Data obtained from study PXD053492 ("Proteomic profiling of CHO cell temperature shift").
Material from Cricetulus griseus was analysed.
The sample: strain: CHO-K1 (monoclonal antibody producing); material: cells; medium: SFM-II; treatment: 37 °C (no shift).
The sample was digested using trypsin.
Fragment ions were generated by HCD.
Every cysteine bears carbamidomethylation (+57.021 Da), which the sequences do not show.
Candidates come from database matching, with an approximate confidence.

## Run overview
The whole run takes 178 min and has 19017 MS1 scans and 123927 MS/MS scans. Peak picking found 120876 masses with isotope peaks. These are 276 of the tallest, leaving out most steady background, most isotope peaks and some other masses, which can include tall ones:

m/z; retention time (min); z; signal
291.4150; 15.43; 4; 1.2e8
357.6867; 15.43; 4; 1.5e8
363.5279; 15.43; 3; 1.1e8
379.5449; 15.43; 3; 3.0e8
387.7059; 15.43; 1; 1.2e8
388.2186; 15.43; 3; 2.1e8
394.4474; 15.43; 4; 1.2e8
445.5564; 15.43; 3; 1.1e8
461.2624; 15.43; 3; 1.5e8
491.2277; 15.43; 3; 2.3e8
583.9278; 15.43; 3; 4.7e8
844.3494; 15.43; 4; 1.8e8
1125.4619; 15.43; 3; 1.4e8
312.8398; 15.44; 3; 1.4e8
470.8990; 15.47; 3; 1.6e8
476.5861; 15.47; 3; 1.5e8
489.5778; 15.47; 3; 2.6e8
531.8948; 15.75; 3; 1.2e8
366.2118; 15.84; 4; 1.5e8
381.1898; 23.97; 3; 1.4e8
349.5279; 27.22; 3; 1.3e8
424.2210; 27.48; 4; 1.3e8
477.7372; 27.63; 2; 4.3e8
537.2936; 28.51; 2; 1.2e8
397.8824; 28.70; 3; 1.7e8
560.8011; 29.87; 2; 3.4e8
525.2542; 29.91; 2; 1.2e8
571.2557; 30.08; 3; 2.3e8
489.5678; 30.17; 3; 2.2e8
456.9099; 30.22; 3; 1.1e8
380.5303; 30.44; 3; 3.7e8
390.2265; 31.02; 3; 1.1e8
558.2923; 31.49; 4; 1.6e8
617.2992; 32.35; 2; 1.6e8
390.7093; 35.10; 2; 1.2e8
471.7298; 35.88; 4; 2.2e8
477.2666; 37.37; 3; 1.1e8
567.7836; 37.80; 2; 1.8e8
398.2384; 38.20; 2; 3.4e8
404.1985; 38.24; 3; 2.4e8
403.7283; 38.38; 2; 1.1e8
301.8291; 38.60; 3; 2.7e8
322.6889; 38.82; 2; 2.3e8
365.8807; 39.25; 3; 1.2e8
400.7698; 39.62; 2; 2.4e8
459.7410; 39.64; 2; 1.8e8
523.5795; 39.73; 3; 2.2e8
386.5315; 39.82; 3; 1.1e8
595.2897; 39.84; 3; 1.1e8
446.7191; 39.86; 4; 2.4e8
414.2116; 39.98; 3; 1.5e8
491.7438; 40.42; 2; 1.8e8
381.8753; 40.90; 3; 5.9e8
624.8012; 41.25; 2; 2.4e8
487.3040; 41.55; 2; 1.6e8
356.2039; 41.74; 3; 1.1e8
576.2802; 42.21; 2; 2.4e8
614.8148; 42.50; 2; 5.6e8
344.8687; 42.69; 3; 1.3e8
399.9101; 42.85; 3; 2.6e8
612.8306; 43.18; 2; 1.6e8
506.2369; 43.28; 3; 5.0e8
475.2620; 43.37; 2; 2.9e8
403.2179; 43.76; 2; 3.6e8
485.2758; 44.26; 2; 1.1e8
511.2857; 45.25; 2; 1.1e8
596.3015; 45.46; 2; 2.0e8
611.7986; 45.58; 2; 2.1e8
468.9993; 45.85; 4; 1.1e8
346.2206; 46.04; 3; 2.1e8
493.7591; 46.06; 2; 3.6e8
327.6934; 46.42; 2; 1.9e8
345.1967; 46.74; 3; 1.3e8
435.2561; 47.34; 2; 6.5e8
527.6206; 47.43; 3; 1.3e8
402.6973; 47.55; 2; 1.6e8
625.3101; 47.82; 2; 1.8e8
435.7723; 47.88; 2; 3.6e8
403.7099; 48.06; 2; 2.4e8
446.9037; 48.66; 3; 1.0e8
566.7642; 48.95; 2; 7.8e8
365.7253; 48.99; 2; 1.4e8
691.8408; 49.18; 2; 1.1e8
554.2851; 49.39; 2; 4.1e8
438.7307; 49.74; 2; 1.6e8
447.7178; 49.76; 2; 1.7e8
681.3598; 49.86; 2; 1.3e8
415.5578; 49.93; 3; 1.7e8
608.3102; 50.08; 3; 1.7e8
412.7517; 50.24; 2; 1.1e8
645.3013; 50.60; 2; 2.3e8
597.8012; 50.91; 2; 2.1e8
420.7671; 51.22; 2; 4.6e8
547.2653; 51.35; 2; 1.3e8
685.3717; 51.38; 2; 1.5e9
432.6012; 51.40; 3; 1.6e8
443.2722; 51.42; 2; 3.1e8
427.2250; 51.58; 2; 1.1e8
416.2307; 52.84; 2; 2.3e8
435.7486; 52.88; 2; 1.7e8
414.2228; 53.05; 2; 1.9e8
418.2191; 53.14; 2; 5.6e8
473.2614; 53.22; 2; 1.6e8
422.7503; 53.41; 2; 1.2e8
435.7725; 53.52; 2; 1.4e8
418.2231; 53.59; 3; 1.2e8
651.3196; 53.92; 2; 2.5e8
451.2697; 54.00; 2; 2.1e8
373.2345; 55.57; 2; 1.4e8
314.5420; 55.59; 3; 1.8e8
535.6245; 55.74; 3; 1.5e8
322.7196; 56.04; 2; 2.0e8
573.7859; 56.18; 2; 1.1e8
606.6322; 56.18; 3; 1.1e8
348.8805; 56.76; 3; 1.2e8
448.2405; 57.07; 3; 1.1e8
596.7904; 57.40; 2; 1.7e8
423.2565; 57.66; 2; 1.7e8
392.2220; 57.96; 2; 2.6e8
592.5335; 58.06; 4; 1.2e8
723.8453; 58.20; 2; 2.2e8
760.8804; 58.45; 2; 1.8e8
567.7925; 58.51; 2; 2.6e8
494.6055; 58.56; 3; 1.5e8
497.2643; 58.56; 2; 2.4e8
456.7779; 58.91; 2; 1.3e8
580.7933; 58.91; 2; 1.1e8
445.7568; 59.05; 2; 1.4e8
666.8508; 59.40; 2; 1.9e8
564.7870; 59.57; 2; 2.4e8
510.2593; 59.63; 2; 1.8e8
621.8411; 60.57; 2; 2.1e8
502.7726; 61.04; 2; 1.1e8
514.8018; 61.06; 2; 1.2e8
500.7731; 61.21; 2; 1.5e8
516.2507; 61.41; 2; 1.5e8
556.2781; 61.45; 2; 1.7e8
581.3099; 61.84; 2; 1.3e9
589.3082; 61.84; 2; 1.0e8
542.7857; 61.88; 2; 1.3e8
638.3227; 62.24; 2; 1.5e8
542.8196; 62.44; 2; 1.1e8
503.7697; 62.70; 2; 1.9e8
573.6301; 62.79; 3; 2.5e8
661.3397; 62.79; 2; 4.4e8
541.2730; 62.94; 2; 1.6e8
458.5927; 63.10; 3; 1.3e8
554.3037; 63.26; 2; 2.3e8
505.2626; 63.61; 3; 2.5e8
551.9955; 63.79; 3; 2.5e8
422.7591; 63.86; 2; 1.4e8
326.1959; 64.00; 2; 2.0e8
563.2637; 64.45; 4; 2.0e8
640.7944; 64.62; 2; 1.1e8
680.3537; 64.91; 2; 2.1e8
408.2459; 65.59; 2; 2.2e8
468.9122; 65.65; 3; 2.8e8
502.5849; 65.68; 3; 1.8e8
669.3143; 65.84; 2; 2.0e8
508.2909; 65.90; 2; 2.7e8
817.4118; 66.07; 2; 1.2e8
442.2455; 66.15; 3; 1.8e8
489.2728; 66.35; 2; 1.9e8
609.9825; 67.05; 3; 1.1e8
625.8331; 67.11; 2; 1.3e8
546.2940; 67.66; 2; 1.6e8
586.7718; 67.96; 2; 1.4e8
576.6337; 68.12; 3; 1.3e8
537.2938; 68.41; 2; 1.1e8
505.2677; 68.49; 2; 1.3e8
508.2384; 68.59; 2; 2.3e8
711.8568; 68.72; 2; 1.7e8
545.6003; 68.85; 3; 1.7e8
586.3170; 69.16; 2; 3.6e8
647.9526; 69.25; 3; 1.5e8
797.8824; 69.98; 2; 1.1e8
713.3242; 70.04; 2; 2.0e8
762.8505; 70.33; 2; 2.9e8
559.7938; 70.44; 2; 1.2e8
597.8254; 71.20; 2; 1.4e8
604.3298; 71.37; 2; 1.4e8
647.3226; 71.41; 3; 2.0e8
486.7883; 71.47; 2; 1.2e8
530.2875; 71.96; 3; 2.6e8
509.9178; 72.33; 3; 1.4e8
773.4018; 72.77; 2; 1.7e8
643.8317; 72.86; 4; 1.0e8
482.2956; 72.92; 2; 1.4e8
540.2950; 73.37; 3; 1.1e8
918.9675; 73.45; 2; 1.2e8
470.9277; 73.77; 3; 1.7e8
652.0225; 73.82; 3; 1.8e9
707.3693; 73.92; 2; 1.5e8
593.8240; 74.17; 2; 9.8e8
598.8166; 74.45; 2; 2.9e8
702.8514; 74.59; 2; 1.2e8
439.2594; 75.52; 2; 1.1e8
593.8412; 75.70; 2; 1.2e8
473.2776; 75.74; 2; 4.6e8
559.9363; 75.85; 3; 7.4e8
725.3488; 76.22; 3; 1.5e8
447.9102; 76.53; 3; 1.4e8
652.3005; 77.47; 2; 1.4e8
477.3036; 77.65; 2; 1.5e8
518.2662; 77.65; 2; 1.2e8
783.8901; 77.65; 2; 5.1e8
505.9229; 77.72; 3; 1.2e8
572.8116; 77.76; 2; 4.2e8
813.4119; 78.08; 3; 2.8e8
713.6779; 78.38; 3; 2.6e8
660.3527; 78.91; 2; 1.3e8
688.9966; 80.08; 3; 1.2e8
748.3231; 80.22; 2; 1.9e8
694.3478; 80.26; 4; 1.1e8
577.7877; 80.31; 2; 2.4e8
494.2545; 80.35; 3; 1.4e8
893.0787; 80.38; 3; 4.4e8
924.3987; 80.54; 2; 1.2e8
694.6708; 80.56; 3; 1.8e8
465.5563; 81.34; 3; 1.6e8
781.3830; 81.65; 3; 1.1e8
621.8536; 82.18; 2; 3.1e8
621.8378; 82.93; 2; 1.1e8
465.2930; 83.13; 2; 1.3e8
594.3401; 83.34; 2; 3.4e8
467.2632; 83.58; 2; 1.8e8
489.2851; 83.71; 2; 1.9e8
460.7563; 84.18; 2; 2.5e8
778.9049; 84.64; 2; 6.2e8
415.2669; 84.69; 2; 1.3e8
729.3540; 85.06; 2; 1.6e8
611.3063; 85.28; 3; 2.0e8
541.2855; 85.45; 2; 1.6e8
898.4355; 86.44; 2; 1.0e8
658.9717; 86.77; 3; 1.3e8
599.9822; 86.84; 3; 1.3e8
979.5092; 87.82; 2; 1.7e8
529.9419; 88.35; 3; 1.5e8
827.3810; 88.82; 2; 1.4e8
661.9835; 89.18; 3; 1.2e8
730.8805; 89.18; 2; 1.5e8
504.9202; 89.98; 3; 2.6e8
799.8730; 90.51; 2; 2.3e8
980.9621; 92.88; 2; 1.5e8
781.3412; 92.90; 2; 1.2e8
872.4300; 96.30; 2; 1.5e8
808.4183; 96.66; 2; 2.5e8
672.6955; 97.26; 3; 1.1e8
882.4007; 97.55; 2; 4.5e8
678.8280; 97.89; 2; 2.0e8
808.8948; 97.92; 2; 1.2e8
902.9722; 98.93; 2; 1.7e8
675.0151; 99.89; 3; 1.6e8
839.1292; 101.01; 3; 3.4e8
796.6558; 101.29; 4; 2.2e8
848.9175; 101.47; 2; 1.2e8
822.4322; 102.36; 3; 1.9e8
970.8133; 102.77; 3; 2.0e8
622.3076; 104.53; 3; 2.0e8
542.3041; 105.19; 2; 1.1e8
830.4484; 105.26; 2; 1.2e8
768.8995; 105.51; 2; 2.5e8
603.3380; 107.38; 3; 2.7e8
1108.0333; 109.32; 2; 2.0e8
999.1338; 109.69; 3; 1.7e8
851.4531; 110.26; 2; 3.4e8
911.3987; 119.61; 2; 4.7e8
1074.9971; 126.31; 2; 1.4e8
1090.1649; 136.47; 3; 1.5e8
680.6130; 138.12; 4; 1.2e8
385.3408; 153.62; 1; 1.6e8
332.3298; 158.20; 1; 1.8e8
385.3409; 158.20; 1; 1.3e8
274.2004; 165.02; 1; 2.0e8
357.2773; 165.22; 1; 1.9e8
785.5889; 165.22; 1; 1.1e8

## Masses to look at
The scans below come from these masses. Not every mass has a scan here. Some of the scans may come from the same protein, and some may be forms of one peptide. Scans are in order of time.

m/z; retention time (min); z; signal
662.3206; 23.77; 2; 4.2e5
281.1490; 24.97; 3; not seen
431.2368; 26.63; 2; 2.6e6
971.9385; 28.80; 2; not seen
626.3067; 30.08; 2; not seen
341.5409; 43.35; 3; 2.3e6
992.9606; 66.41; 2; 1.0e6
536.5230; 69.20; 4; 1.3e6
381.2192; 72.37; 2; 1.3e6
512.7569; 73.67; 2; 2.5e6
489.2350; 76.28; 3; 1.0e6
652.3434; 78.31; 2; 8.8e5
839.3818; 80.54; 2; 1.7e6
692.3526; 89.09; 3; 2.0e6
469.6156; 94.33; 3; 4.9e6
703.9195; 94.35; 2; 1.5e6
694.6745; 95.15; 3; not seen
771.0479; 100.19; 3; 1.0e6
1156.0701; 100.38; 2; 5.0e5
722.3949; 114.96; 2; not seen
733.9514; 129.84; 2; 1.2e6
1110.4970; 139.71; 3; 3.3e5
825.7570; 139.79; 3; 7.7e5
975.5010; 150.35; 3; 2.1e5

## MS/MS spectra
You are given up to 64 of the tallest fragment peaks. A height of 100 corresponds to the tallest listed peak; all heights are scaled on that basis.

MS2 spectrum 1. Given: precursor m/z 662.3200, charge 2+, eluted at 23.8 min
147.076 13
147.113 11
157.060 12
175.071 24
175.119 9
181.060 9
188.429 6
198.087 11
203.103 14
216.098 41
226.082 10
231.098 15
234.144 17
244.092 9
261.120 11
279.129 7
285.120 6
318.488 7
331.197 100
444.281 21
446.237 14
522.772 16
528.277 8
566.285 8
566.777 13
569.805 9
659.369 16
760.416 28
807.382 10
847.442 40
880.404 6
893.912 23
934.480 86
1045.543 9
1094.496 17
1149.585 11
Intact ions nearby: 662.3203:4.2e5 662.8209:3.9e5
Best match: SSSQSSTSQLPSK (0.99)
Protein: CDKN2A-interacting protein isoform X3 (Cdkn2aip, A0A9J7EYW8)
Assigned peaks: 147.076 a2, 147.113 y1, 157.060 b2-H2O, 175.071 b2, 198.087 internal SQ-H2O, 216.098 internal SQ, 234.144 y2, 244.092 b3-H2O, 331.197 y3, 444.281 y4, 522.772 y10-H2O^2+, 566.285 y11-H2O^2+, 566.777 y11-NH3^2+, 659.369 y6, 760.416 y7, 847.442 y8, 934.480 y9, 1149.585 y11

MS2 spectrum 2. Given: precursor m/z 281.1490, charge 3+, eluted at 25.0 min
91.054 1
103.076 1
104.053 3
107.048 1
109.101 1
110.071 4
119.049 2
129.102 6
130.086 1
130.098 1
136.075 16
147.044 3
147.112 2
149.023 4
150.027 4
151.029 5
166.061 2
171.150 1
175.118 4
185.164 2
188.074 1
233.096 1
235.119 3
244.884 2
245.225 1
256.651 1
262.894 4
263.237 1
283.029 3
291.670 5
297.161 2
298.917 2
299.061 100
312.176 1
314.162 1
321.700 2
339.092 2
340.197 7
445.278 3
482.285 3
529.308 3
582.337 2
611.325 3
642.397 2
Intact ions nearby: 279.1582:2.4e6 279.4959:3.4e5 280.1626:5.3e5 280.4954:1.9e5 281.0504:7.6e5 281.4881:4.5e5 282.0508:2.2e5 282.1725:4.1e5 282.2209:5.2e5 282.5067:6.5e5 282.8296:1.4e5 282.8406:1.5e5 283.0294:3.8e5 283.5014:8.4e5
Best match: VMEGLHR (0.90)
Protein: UDP-glucose:glycoprotein glucosyltransferase 1 (Uggt1, A0A9J7EYJ7)
Assigned peaks: 104.053 imm(M), 110.071 imm(H), 175.118 y1, 297.161 y5-H2O^2+, 312.176 y2, 482.285 y4, 611.325 y5

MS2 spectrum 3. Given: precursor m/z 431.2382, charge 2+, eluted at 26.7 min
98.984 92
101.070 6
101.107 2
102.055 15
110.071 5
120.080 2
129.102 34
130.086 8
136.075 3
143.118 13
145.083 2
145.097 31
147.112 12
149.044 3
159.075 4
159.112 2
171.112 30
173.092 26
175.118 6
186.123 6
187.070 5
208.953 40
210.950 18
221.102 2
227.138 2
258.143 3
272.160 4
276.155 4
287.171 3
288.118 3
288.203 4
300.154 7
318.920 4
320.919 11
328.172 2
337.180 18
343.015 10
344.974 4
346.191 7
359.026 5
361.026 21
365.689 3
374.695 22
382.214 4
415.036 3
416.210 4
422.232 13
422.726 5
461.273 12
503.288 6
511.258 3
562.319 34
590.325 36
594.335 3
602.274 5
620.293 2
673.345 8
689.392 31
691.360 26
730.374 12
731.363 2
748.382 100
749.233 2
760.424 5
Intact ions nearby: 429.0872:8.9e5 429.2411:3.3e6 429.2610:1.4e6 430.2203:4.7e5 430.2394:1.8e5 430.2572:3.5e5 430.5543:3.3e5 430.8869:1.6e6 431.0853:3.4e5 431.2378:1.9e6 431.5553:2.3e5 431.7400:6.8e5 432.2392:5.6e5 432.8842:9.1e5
Best match: IGSTENIK (0.90)
Assigned peaks: 101.107 imm(K), 102.055 imm(E), 129.102 y1-H2O, 130.086 y1-NH3, 143.118 a2, 147.112 y1, 171.112 b2, 258.143 b3, 337.180 y6-H2O^2+, 365.689 y7-H2O^2+, 374.695 y7^2+, 422.232 parent-H2O^2+, 422.726 parent-NH3^2+, 602.274 b6, 673.345 y6-H2O, 691.360 y6, 730.374 y7-H2O, 748.382 y7
Probable second peptide in the scan: TAVSSQLR [z=2] - 173.092 b2, 175.118 y1, 272.160 b3, 288.203 y2, 503.288 y4, 590.325 y5, 689.392 y6, 760.424 y7

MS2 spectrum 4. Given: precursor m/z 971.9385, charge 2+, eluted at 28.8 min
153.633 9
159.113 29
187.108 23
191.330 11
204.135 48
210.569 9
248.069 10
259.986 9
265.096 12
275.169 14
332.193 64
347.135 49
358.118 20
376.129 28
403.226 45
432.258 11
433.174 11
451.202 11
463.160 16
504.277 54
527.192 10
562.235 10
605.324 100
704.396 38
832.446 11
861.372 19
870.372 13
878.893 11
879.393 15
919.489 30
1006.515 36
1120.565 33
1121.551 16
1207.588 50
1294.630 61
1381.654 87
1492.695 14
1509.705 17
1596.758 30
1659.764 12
Best match: SVCSQSSSNSSQVTTAGAGK (0.99)
Protein: CDKN2A-interacting protein isoform X3 (Cdkn2aip, A0A9J7EYW8)
Assigned peaks: 159.113 a2, 187.108 b2, 204.135 y2, 248.069 internal CS, 275.169 y3, 332.193 y4, 347.135 b3, 358.118 internal CSQ-H2O, 376.129 internal CSQ, 403.226 y5, 463.160 internal CSQS, 504.277 y6, 562.235 b5, 605.324 y7, 704.396 y8, 832.446 y9, 870.372 y18-NH3^2+, 878.893 y18^2+, 879.393 y18^2+ 13C, 919.489 y10, 1006.515 y11, 1120.565 y12, 1207.588 y13, 1294.630 y14, 1381.654 y15, 1492.695 y16-NH3, 1509.705 y16, 1596.758 y17

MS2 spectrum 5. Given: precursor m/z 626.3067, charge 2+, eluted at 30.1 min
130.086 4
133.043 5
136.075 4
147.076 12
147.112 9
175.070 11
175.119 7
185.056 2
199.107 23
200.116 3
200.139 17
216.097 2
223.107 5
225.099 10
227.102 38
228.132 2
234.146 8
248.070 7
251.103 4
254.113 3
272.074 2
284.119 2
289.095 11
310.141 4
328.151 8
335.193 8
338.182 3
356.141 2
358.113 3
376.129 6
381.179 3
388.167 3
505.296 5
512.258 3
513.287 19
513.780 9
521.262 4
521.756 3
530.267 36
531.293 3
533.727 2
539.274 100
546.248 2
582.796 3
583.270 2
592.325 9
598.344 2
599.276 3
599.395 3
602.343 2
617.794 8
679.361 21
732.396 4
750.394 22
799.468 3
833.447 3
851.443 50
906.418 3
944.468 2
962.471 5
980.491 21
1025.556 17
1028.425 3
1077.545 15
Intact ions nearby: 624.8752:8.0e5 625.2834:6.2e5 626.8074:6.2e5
Best match: SSPETASSGLTSK (0.99)
Protein: CDKN2A-interacting protein isoform X3 (Cdkn2aip, A0A9J7EYW8)
Assigned peaks: 130.086 y1-NH3, 147.076 a2, 147.112 y1, 175.070 b2, 199.107 internal PE-CO, 227.102 internal PE, 234.146 y2, 254.113 b3-H2O, 310.141 internal PET-H2O, 328.151 internal PET, 335.193 y3, 505.296 y5, 530.267 y11-H2O^2+, 539.274 y11^2+, 582.796 y12^2+, 592.325 y6, 617.794 parent-NH3^2+, 679.361 y7, 732.396 y8-H2O, 750.394 y8, 833.447 y9-H2O, 851.443 y9, 962.471 y10-H2O, 980.491 y10, 1077.545 y11

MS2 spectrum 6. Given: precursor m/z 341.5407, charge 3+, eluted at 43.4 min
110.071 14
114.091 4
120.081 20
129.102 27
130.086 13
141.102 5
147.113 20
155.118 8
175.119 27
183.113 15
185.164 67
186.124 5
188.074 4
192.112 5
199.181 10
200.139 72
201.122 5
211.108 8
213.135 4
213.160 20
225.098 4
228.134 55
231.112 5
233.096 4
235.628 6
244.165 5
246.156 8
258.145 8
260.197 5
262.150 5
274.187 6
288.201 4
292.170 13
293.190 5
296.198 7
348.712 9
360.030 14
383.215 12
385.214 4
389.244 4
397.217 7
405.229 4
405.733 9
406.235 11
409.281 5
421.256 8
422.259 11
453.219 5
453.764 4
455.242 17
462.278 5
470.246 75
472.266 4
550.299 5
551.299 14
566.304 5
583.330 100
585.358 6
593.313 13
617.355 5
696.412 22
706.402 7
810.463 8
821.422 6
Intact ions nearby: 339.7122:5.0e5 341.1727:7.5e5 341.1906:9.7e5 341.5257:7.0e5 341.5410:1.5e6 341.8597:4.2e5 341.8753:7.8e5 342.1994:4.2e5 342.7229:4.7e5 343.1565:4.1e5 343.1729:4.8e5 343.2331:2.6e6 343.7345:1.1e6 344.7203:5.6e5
Best match: VLNIISHAR (0.99)
Protein: Large ribosomal subunit protein mL37 (Mrpl37, A0A3L7I6M7)
Assigned peaks: 110.071 imm(H), 175.119 y1, 183.113 internal IS-H2O, 185.164 a2, 192.112 y3^2+, 200.139 internal LN-CO, 201.122 internal IS, 213.160 b2, 225.098 internal SH, 228.134 internal LN, 235.628 y4^2+, 246.156 y2, 292.170 y5^2+, 348.712 y6^2+, 383.215 y3, 397.217 y7-NH3^2+, 405.733 y7^2+, 453.219 y4-NH3, 453.764 y8-NH3^2+, 462.278 y8^2+, 470.246 y4, 566.304 y5-NH3, 583.330 y5, 696.412 y6, 810.463 y7

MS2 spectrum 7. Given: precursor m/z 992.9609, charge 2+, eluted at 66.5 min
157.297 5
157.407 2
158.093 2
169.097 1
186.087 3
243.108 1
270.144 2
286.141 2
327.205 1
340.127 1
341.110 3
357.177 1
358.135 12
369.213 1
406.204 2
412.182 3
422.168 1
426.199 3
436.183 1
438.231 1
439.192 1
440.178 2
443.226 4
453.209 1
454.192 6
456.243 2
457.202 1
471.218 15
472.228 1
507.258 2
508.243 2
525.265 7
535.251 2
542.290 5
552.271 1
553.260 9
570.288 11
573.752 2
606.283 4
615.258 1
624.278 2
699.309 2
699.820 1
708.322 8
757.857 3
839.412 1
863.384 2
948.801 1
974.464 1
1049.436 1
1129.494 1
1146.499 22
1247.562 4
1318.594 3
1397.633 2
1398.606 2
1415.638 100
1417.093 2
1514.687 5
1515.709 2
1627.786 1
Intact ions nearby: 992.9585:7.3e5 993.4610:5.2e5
Best match: NAGDLVPATPGEAADAESGSR (0.99)
Protein: CDKN2A-interacting protein isoform X3 (Cdkn2aip, A0A9J7EYW8)
Assigned peaks: 158.093 a2, 169.097 internal PA, 186.087 b2, 243.108 b3, 270.144 internal PAT, 286.141 internal GDL, 340.127 b4-H2O, 341.110 b4-NH3, 357.177 internal AGDL, 358.135 b4, 369.213 internal VPAT, 406.204 y4, 426.199 internal PGEAA, 443.226 a5, 453.209 b5-H2O, 454.192 b5-NH3, 471.218 b5, 535.251 y5, 542.290 a6, 552.271 b6-H2O, 553.260 b6-NH3, 570.288 b6, 573.752 y12^2+, 606.283 y6, 624.278 y13^2+, 699.309 y15-H2O^2+, 708.322 y15^2+, 757.857 y16^2+, 863.384 y9, 1049.436 y11, 1146.499 y12, 1318.594 y14, 1397.633 y15-H2O, 1398.606 y15-NH3, 1415.638 y15, 1627.786 y17

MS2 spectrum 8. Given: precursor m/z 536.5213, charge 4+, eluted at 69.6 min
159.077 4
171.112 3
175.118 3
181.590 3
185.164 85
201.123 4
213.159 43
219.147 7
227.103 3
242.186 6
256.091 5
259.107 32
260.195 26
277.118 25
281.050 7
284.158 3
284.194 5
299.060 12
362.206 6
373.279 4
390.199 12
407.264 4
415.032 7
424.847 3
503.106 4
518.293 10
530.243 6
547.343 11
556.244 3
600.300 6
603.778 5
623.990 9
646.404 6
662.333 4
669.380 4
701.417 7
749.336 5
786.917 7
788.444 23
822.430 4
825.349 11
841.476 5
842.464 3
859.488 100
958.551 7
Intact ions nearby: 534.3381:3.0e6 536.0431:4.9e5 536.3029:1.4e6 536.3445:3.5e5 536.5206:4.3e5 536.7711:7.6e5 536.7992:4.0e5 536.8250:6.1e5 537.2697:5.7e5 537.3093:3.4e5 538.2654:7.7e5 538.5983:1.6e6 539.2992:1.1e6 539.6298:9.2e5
Best match: ASDPEAPDKHGSASFVSSLLK (0.90)
Protein: CDKN2A-interacting protein isoform X3 (Cdkn2aip, A0A9J7EYW8)
Assigned peaks: 159.077 b2, 242.186 y2-H2O, 256.091 b3-H2O, 260.195 y2, 373.279 y3, 547.343 y5, 623.990 y18^3+, 646.404 y6, 662.333 y19^3+, 749.336 b15^2+, 786.917 y15^2+, 822.430 y16^2+
Probable second peptide in the scan: LVASAEQLLK [z=2] - 213.159 b2, 284.194 b3, 701.417 y6, 788.444 y7, 859.488 y8, 958.551 y9

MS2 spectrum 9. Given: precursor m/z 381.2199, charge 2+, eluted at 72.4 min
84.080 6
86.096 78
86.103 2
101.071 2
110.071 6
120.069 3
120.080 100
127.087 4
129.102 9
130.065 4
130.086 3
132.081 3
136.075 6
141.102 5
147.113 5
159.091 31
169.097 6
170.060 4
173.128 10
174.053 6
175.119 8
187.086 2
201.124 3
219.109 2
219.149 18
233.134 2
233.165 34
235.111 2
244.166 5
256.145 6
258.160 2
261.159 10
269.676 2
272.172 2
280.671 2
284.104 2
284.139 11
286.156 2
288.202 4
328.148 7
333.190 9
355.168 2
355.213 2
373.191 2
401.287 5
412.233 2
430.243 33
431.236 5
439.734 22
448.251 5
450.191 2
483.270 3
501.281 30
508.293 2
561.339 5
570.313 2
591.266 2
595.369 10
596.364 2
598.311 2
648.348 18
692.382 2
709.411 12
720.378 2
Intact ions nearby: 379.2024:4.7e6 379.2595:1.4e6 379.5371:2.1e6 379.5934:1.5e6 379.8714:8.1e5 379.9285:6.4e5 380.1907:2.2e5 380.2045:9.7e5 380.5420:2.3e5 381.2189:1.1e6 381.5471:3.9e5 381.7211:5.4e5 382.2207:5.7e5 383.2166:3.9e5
Best match: LFAAPSR (0.45)
Protein: A-type voltage-gated potassium channel KCND1 (H671_xg20675, A0A061HZC0), if the peptide is right
Assigned peaks: 86.096 imm(L/I), 120.080 imm(F), 141.102 internal AP-CO, 169.097 internal AP, 175.119 y1, 233.165 a2, 261.159 b2, 412.233 y4-H2O, 430.243 y4, 483.270 y5-H2O, 501.281 y5, 648.348 y6

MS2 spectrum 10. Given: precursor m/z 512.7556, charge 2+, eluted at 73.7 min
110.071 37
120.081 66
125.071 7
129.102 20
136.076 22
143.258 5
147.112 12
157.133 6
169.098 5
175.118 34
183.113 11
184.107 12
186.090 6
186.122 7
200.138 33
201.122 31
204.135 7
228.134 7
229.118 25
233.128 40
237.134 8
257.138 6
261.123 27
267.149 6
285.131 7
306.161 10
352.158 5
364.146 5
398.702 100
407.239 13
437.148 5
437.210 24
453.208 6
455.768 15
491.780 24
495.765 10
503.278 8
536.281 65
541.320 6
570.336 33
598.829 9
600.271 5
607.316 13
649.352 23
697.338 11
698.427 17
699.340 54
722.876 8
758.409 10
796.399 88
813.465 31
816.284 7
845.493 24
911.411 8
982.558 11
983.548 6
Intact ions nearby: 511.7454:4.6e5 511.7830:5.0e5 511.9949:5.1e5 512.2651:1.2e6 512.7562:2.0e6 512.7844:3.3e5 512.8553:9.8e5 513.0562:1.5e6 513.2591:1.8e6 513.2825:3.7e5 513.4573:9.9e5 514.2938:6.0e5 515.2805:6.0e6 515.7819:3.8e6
Best match: IDPYVFDR (0.99)
Protein: Phospholipase A2 (Pla2g4a, G3GWV5)
Assigned peaks: 120.081 imm(F), 136.076 imm(Y), 175.118 y1, 201.122 a2, 229.118 b2, 233.128 internal PY-CO, 261.123 internal PY, 398.702 y6^2+, 437.210 y3, 536.281 y4, 699.340 y5, 796.399 y6, 911.411 y7
Probable second peptide in the scan: VNESSHYDLAFTDVHFKPGQIR [z=5] - 570.336 y5, 698.427 y6, 845.493 y7, 982.558 y8

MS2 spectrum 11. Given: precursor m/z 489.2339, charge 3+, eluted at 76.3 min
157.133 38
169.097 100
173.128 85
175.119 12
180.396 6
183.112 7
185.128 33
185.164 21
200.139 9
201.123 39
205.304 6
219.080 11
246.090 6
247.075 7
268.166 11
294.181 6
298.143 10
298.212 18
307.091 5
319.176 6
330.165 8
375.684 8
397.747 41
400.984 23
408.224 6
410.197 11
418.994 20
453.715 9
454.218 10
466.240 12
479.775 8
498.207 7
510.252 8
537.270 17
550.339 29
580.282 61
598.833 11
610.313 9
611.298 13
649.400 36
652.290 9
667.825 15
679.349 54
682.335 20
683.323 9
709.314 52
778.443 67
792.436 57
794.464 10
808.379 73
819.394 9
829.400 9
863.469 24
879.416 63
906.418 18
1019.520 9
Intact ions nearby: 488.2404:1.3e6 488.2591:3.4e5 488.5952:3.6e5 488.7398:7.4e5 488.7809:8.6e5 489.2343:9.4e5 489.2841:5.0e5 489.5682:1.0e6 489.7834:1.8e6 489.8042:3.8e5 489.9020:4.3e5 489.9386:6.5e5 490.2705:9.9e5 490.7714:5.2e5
Best match: MDSILSHALYCR (0.90)
Protein: UDP-glucose:glycoprotein glucosyltransferase 1 (Uggt1, A0A9J7EYJ7)
Assigned peaks: 175.119 y1, 219.080 a2, 247.075 b2, 410.197 y6^2+, 453.715 y7^2+, 454.218 y7^2+ 13C, 498.207 y3, 510.252 y8^2+, 610.313 y10^2+, 611.298 y4, 667.825 y11^2+, 682.335 y5, 819.394 y6, 906.418 y7, 1019.520 y8

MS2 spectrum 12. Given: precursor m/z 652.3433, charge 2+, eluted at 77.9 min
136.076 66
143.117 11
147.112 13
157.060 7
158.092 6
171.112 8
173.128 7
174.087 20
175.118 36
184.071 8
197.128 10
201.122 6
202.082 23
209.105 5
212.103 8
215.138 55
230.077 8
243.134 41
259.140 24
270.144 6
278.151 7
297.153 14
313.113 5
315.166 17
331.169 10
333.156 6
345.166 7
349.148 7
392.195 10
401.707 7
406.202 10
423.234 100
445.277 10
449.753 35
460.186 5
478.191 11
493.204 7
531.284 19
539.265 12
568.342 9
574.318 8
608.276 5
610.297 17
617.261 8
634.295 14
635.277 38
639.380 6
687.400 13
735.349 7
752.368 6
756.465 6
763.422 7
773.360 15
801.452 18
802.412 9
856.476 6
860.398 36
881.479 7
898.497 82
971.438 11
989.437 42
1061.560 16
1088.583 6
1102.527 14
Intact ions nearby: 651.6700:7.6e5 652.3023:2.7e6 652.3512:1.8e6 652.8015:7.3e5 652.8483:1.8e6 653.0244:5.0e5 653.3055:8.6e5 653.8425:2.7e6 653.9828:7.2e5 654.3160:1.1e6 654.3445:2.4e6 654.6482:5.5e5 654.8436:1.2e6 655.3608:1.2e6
Best match: ELYPNLEGQLK (0.99)
Protein: UDP-glucose:glycoprotein glucosyltransferase 1 (Uggt1, A0A9J7EYJ7)
Assigned peaks: 136.076 imm(Y), 147.112 y1, 215.138 a2, 243.134 b2, 445.277 y4, 449.753 y8^2+, 531.284 y9^2+, 574.318 y5, 687.400 y6, 801.452 y7, 881.479 y8-NH3, 898.497 y8, 1061.560 y9
Probable second peptide in the scan: NSLESYAFNMK [z=2] - 202.082 b2, 278.151 y2, 315.166 b3, 392.195 y3, 539.265 y4, 610.297 y5, 773.360 y6, 860.398 y7, 989.437 y8, 1102.527 y9

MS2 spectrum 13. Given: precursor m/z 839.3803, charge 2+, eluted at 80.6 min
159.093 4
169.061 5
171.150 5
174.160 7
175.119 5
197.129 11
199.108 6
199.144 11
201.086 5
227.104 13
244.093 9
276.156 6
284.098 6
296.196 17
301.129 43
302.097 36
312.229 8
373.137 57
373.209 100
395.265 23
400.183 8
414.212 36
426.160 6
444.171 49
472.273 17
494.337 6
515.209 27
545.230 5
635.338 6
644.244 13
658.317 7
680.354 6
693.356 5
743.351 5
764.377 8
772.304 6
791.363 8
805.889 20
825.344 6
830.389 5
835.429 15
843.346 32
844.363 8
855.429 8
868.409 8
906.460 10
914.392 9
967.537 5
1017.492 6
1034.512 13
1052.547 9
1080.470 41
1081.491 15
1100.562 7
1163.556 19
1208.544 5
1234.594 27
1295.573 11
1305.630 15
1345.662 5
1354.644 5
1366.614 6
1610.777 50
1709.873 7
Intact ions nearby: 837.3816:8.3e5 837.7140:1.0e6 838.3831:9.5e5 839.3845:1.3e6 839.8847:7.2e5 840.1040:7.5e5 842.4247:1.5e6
Best match: (+42.01)-SGDAAAEQAAEYVPEK (0.99)
Protein: Cleavage stimulation factor subunit 3 (Cstf3, G3GYX4)
Assigned peaks: 169.061 b2-H2O, 197.129 internal VP, 199.108 internal PE-CO, 201.086 internal AE, 227.104 internal PE, 244.093 internal GDA, 276.156 y2, 302.097 b3, 373.137 b4, 373.209 y3, 400.183 internal AAEQ, 426.160 b5-H2O, 444.171 b5, 472.273 y4, 515.209 b6, 635.338 y5, 644.244 b7, 764.377 y6, 772.304 b8, 825.344 b9-H2O, 830.389 parent-H2O^2+, 835.429 y7, 843.346 b9, 906.460 y8, 914.392 b10, 1017.492 y9-NH3, 1034.512 y9, 1163.556 y10, 1234.594 y11, 1305.630 y12

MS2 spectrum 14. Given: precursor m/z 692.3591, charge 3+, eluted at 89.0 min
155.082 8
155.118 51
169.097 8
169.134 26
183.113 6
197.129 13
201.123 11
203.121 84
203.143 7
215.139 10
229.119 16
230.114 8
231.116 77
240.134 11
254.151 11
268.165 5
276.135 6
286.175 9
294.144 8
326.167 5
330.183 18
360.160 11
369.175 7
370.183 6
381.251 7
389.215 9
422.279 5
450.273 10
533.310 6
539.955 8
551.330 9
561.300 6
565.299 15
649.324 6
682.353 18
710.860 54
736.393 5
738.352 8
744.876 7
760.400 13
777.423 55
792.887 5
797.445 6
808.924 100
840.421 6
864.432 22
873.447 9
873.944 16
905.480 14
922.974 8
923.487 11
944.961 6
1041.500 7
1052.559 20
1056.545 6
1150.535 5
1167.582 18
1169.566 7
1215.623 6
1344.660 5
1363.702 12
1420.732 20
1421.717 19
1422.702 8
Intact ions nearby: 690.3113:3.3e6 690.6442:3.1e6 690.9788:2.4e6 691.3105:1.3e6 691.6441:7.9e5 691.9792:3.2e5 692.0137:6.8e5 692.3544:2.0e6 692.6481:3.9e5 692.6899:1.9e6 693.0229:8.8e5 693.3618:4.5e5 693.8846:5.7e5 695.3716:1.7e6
Best match: VMVEPVGPVDFQPETFRK (0.99)
Protein: Large ribosomal subunit protein mL37 (Mrpl37, A0A3L7I6M7)
Assigned peaks: 155.082 internal GP, 169.134 internal PV-CO, 197.129 internal PV, 201.123 internal VE-CO, 203.121 a2, 229.119 internal VE, 231.116 b2, 254.151 internal PVG, 276.135 internal FQ, 330.183 b3, 360.160 internal MVE, 369.175 internal GPVD, 389.215 y6^2+, 450.273 internal PVGPV, 533.310 y4-H2O, 551.330 y4, 565.299 internal PVGPVD, 682.353 y11^2+, 710.860 y12^2+, 760.400 y13^2+, 777.423 y6, 808.924 y14^2+, 864.432 y15-H2O^2+, 873.447 y15^2+, 873.944 y15^2+ 13C, 905.480 y7, 922.974 y16^2+, 1052.559 y8, 1150.535 y9-NH3, 1167.582 y9, 1363.702 y11, 1420.732 y12

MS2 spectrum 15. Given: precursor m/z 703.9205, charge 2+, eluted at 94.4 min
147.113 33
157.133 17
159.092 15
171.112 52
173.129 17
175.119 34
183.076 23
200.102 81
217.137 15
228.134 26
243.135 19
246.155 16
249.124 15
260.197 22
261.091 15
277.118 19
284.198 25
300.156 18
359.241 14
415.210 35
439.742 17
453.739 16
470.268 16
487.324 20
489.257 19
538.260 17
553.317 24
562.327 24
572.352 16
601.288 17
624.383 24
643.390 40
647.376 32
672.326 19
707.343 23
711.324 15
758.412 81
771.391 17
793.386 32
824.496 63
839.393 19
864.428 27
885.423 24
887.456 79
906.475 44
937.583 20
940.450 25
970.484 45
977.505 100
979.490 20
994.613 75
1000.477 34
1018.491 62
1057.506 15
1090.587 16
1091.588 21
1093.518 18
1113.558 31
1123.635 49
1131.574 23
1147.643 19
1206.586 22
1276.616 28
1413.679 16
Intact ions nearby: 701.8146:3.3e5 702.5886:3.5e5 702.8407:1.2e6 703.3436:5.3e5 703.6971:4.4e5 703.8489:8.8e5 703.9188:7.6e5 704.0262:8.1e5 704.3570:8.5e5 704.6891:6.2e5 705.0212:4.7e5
Best match: LGIEGLSLHNILK (0.99)
Protein: UDP-glucose:glycoprotein glucosyltransferase 1 (Uggt1, A0A9J7EYJ7)
Assigned peaks: 147.113 y1, 171.112 b2, 260.197 y2, 284.198 b3, 300.156 internal GIE, 470.268 b5, 487.324 y4, 553.317 y10-H2O^2+, 562.327 y10^2+, 624.383 y5, 647.376 y12^2+, 824.496 y7, 937.583 y8, 994.613 y9, 1123.635 y10, 1147.643 b11

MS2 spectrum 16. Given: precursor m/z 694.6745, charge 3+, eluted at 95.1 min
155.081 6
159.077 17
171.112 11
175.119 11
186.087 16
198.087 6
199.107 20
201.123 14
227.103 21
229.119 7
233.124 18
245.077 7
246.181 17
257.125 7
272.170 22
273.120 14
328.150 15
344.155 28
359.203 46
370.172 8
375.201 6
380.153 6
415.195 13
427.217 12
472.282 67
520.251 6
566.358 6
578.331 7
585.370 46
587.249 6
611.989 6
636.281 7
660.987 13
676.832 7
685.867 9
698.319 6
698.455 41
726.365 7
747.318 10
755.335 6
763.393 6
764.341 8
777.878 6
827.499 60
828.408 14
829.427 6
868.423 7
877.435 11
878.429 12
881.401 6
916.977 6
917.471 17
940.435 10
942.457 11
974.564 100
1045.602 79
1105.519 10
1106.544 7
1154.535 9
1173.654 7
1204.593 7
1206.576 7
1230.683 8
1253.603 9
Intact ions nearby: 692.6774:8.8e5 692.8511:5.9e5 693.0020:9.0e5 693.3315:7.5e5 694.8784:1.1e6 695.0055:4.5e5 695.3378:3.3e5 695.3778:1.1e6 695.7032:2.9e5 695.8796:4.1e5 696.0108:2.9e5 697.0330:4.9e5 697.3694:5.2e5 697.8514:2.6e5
Best match: KALNMGFVDEVLQSSDEAK as its M+1 isotope (0.45)
Protein: Ethylmalonyl-CoA decarboxylase (Echdc1, A0A9J7JDF5), if the peptide is right
Assigned peaks: 201.123 y2-NH3, 636.281 y6, 747.318 y7-NH3, 764.341 y7, 877.435 y8, 1105.519 b10, 1204.593 b11

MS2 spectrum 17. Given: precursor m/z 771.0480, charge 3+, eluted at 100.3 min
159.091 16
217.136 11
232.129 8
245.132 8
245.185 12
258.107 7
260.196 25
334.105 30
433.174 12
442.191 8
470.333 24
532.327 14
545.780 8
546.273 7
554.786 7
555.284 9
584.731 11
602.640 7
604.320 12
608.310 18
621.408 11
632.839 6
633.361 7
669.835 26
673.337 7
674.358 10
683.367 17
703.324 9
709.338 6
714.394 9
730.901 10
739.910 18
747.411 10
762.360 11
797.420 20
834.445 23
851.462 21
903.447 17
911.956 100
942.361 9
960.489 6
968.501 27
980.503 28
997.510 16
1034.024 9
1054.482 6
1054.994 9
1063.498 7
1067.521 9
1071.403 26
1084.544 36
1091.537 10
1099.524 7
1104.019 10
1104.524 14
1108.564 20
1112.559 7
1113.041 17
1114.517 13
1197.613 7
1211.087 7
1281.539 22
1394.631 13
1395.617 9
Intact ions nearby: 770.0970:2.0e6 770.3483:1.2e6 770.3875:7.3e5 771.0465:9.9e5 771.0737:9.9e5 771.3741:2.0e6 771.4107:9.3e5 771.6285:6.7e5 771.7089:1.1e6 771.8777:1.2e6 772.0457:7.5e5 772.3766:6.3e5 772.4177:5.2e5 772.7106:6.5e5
Best match: ISMINNPSQEISYSNTPIFR (0.90)
Protein: UDP-glucose:glycoprotein glucosyltransferase 1 (Uggt1, A0A9J7EYJ7)
Assigned peaks: 532.327 y4, 633.361 y5, 673.337 b6, 747.411 y6, 834.445 y7, 980.503 y8-NH3, 997.510 y8, 1067.521 y9-NH3, 1084.544 y9, 1099.524 y19^2+, 1114.517 b10, 1197.613 y10

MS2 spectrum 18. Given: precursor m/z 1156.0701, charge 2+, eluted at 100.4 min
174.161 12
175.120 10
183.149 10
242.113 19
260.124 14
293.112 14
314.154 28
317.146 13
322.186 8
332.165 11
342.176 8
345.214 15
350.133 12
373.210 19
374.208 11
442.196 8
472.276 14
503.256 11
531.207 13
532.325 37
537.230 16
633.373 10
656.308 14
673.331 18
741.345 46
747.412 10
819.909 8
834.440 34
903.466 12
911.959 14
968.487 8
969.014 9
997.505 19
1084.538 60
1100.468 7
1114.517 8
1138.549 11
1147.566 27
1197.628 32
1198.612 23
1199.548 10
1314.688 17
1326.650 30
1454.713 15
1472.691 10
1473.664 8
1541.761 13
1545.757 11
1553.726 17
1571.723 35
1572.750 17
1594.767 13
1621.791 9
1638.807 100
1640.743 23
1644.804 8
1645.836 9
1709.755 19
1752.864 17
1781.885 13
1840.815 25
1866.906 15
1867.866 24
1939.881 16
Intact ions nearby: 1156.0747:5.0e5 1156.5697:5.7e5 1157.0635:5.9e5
Same neutral mass as scan 17, in a different charge state and at about the same time. The peaks in common include scan 17's b10, y4, y5, y6, y7, y8, y9 and y10.
Best match: ISMINNPSQEISYSNTPIFR (0.99)
Protein: UDP-glucose:glycoprotein glucosyltransferase 1 (Uggt1, A0A9J7EYJ7)
Assigned peaks: 175.120 y1, 314.154 b3-H2O, 322.186 y2, 332.165 b3, 342.176 internal INN, 532.325 y4, 633.373 y5, 656.308 b6-NH3, 673.331 b6, 747.412 y6, 819.909 y14^2+, 834.440 y7, 997.505 y8, 1084.538 y9, 1114.517 b10, 1147.566 parent-NH3^2+, 1197.628 y10, 1326.650 y11, 1454.713 y12, 1541.761 y13, 1621.791 y14-NH3, 1638.807 y14, 1752.864 y15, 1866.906 y16

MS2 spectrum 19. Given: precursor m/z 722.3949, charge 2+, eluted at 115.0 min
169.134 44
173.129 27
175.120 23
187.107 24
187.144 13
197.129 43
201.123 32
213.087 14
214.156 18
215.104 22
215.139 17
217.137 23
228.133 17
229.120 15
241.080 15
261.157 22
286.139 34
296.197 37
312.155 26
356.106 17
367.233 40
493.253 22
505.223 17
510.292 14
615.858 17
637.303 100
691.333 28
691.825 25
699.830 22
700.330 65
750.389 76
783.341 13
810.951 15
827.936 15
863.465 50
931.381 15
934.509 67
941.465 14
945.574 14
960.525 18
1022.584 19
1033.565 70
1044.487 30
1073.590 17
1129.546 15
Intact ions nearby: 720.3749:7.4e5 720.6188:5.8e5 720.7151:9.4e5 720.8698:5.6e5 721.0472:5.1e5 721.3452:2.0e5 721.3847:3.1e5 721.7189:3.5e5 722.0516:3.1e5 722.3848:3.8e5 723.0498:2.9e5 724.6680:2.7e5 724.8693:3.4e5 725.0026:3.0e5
Best match: DVPVVAILGSGGGFR (0.90)
Protein: Phospholipase A2 (Pla2g4a, G3GWV5)
Assigned peaks: 175.120 y1, 187.107 a2, 215.104 b2, 296.197 internal VPV, 312.155 b3, 367.233 internal PVVA, 493.253 y5, 510.292 b5, 637.303 y7, 750.389 y8, 863.465 y9, 934.509 y10, 1033.565 y11

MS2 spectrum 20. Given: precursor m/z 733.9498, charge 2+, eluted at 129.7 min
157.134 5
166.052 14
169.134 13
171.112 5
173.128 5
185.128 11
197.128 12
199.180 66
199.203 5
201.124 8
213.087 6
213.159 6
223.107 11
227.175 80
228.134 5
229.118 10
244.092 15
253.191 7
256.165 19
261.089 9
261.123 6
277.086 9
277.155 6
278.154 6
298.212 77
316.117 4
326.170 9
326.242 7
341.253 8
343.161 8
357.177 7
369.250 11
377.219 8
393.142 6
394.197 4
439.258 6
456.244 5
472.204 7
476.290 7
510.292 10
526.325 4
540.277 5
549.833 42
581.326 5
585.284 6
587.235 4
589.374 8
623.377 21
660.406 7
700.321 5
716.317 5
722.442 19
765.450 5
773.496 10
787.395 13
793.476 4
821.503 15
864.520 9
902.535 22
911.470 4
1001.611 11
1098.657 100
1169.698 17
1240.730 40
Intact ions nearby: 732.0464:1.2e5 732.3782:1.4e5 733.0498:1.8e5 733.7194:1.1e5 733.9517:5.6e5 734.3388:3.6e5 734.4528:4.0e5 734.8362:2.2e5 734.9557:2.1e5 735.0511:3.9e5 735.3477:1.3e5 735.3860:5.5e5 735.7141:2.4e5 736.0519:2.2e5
Best match: ILAAPVELALVVMK (0.99)
Protein: UDP-glucose:glycoprotein glucosyltransferase 1 (Uggt1, A0A9J7EYJ7)
Assigned peaks: 157.134 internal LA-CO, 169.134 internal PV-CO, 185.128 internal LA, 197.128 internal PV, 199.180 a2, 201.124 internal VE-CO, 213.159 internal LV, 227.175 b2, 229.118 internal VE, 256.165 internal LAA, 261.123 y2-NH3, 278.154 y2, 298.212 b3, 326.170 internal PVE, 341.253 a4, 369.250 b4, 377.219 y3, 439.258 internal PVEL, 476.290 y4, 510.292 internal PVELA, 549.833 y10^2+, 589.374 y5, 623.377 internal PVELAL, 660.406 y6, 773.496 y7, 902.535 y8, 1001.611 y9, 1098.657 y10, 1169.698 y11, 1240.730 y12

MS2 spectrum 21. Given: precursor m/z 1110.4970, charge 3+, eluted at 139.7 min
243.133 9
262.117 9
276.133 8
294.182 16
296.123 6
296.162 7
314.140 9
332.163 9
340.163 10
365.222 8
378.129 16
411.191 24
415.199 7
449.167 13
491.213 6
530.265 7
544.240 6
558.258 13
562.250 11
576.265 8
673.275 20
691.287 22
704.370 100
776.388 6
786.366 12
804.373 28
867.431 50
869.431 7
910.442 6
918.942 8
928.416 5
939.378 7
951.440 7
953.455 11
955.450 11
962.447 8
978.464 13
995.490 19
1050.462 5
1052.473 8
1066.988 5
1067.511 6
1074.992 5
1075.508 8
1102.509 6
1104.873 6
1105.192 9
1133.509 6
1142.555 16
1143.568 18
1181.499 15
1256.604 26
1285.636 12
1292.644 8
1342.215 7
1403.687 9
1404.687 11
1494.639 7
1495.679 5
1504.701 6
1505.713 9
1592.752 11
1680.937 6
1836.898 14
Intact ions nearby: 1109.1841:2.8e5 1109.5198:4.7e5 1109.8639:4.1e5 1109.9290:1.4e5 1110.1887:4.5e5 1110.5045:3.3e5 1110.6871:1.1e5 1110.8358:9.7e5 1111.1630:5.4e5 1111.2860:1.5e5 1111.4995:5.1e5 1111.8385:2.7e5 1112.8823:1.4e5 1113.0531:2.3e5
Best match: EIADFDIFDDPESPFSTFNFQYPNQAFK (0.99)
Protein: Phospholipase A2 (Pla2g4a, G3GWV5)
Assigned peaks: 243.133 b2, 262.117 internal FN, 276.133 internal FQ, 294.182 y2, 296.162 b3-H2O, 340.163 internal PNQ, 365.222 y3, 378.129 internal DFD, 411.191 b4-H2O, 449.167 internal ADFD, 491.213 internal DFDI, 558.258 b5-H2O, 576.265 b5, 673.275 b6-H2O, 691.287 b6, 704.370 y6, 786.366 b7-H2O, 804.373 b7, 867.431 y7, 951.440 b8, 953.455 y16-NH3^2+, 978.464 y8-NH3, 995.490 y8, 1074.992 y18^2+, 1142.555 y9, 1143.568 y9 13C, 1181.499 b10, 1256.604 y10, 1403.687 y11, 1404.687 y11 13C, 1494.639 b13, 1504.701 y12, 1505.713 y12 13C

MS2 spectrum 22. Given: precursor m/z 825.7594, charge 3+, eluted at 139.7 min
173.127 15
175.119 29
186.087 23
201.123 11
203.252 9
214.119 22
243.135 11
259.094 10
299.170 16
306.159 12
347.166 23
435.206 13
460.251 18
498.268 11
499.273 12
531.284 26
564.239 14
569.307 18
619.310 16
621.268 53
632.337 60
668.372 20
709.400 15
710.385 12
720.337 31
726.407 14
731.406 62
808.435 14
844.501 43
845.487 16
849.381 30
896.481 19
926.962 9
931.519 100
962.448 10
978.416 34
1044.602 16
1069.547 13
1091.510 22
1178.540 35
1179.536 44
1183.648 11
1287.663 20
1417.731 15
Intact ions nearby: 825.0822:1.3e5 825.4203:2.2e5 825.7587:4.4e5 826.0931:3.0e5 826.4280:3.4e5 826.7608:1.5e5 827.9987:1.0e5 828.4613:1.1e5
Best match: NALQAAVDLYEENLSLVTALGDR (0.99)
Protein: G-protein-signaling modulator 1 (Gpsm2, A0A9J7JBF3)
Assigned peaks: 173.127 internal LS-CO, 175.119 y1, 186.087 b2, 201.123 internal LS, 259.094 internal EE, 299.170 b3, 347.166 y3, 460.251 y4, 498.268 b5, 531.284 y5, 569.307 b6, 632.337 y6, 668.372 b7, 731.406 y7, 896.481 b9, 931.519 y9, 1044.602 y10
Probable second peptide in the scan: VNINTALVEDIISLEEVGEEMR [z=3] - 214.119 b2, 306.159 y2, 621.268 y5, 720.337 y6, 849.381 y7, 978.416 y8, 1069.547 b10, 1091.510 y9, 1178.540 y10

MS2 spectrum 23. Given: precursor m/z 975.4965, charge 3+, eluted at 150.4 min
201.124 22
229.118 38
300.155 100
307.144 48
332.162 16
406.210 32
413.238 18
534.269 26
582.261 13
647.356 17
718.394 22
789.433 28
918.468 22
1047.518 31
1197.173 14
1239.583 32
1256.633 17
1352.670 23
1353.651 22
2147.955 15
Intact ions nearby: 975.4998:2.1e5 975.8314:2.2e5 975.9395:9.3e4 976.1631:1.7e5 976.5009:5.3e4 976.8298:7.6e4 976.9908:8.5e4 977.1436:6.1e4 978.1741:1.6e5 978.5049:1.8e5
Best match: DLALPIGNELEEDLEILEEAALQVCK (0.90)
Protein: E3 ubiquitin-protein ligase MYCBP2 (Mycbp2, A0A8C2QK97)
Assigned peaks: 201.124 a2, 229.118 b2, 300.155 b3, 307.144 y2, 406.210 y3, 413.238 b4, 534.269 y4, 647.356 y5, 718.394 y6, 789.433 y7, 918.468 y8, 1047.518 y9, 1256.633 y22^2+

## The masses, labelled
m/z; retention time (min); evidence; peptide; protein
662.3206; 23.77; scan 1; SSSQSSTSQLPSK; Cdkn2aip
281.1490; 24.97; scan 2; VMEGLHR; Uggt1
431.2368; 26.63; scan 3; IGSTENIK; -
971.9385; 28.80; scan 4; SVCSQSSSNSSQVTTAGAGK; Cdkn2aip
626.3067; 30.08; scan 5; SSPETASSGLTSK; Cdkn2aip
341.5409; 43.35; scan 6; VLNIISHAR; Mrpl37
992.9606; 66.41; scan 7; NAGDLVPATPGEAADAESGSR; Cdkn2aip
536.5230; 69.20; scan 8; ASDPEAPDKHGSASFVSSLLK; Cdkn2aip
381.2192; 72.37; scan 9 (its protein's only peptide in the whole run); LFAAPSR (only a guess); A-type voltage-gated potassium channel KCND1 (A0A061HZC0), if the peptide is right (rests on one peptide)
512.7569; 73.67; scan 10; IDPYVFDR; Pla2g4a
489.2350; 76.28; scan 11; MDSILSHALYCR; Uggt1
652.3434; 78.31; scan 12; ELYPNLEGQLK; Uggt1
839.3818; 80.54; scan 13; (+42.01)-SGDAAAEQAAEYVPEK; Cstf3
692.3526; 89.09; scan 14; VMVEPVGPVDFQPETFRK; Mrpl37
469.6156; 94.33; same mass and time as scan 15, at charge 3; LGIEGLSLHNILK; Uggt1
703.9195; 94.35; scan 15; LGIEGLSLHNILK; Uggt1
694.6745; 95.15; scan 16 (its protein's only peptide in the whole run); KALNMGFVDEVLQSSDEAK as its M+1 isotope (only a guess); Echdc1, if the peptide is right (rests on one peptide)
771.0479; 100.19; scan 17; ISMINNPSQEISYSNTPIFR; Uggt1
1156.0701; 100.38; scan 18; ISMINNPSQEISYSNTPIFR; Uggt1
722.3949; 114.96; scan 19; DVPVVAILGSGGGFR; Pla2g4a
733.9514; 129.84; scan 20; ILAAPVELALVVMK; Uggt1
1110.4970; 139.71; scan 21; EIADFDIFDDPESPFSTFNFQYPNQAFK; Pla2g4a
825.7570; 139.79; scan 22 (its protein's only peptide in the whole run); NALQAAVDLYEENLSLVTALGDR; Gpsm2 (rests on one peptide)
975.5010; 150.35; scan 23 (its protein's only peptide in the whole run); DLALPIGNELEEDLEILEEAALQVCK; Mycbp2 (rests on one peptide)

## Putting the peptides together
- Scans 1, 4, 5, 7 and 8: 5 peptides of CDKN2A-interacting protein isoform X3 (Cdkn2aip, A0A9J7EYW8). These scans cover residues 42-62, 197-237, 298-310 and 388-400 of its 569 residues.
- Scans 2, 11, 12, 15, 17, 18 and 20: 6 peptides of UDP-glucose:glycoprotein glucosyltransferase 1 (Uggt1, A0A9J7EYJ7). These scans cover residues 302-312, 344-357, 430-449, 803-822 and 880-891 of its 1555 residues.
- Scans 6 and 14: 2 peptides of Large ribosomal subunit protein mL37 (Mrpl37, A0A3L7I6M7). These scans cover residues 154-162 and 396-413 of its 423 residues.
- Scans 10, 19 and 21: 3 peptides of Phospholipase A2 (Pla2g4a, G3GWV5). These scans cover residues 186-200, 607-614 and 664-691 of its 749 residues.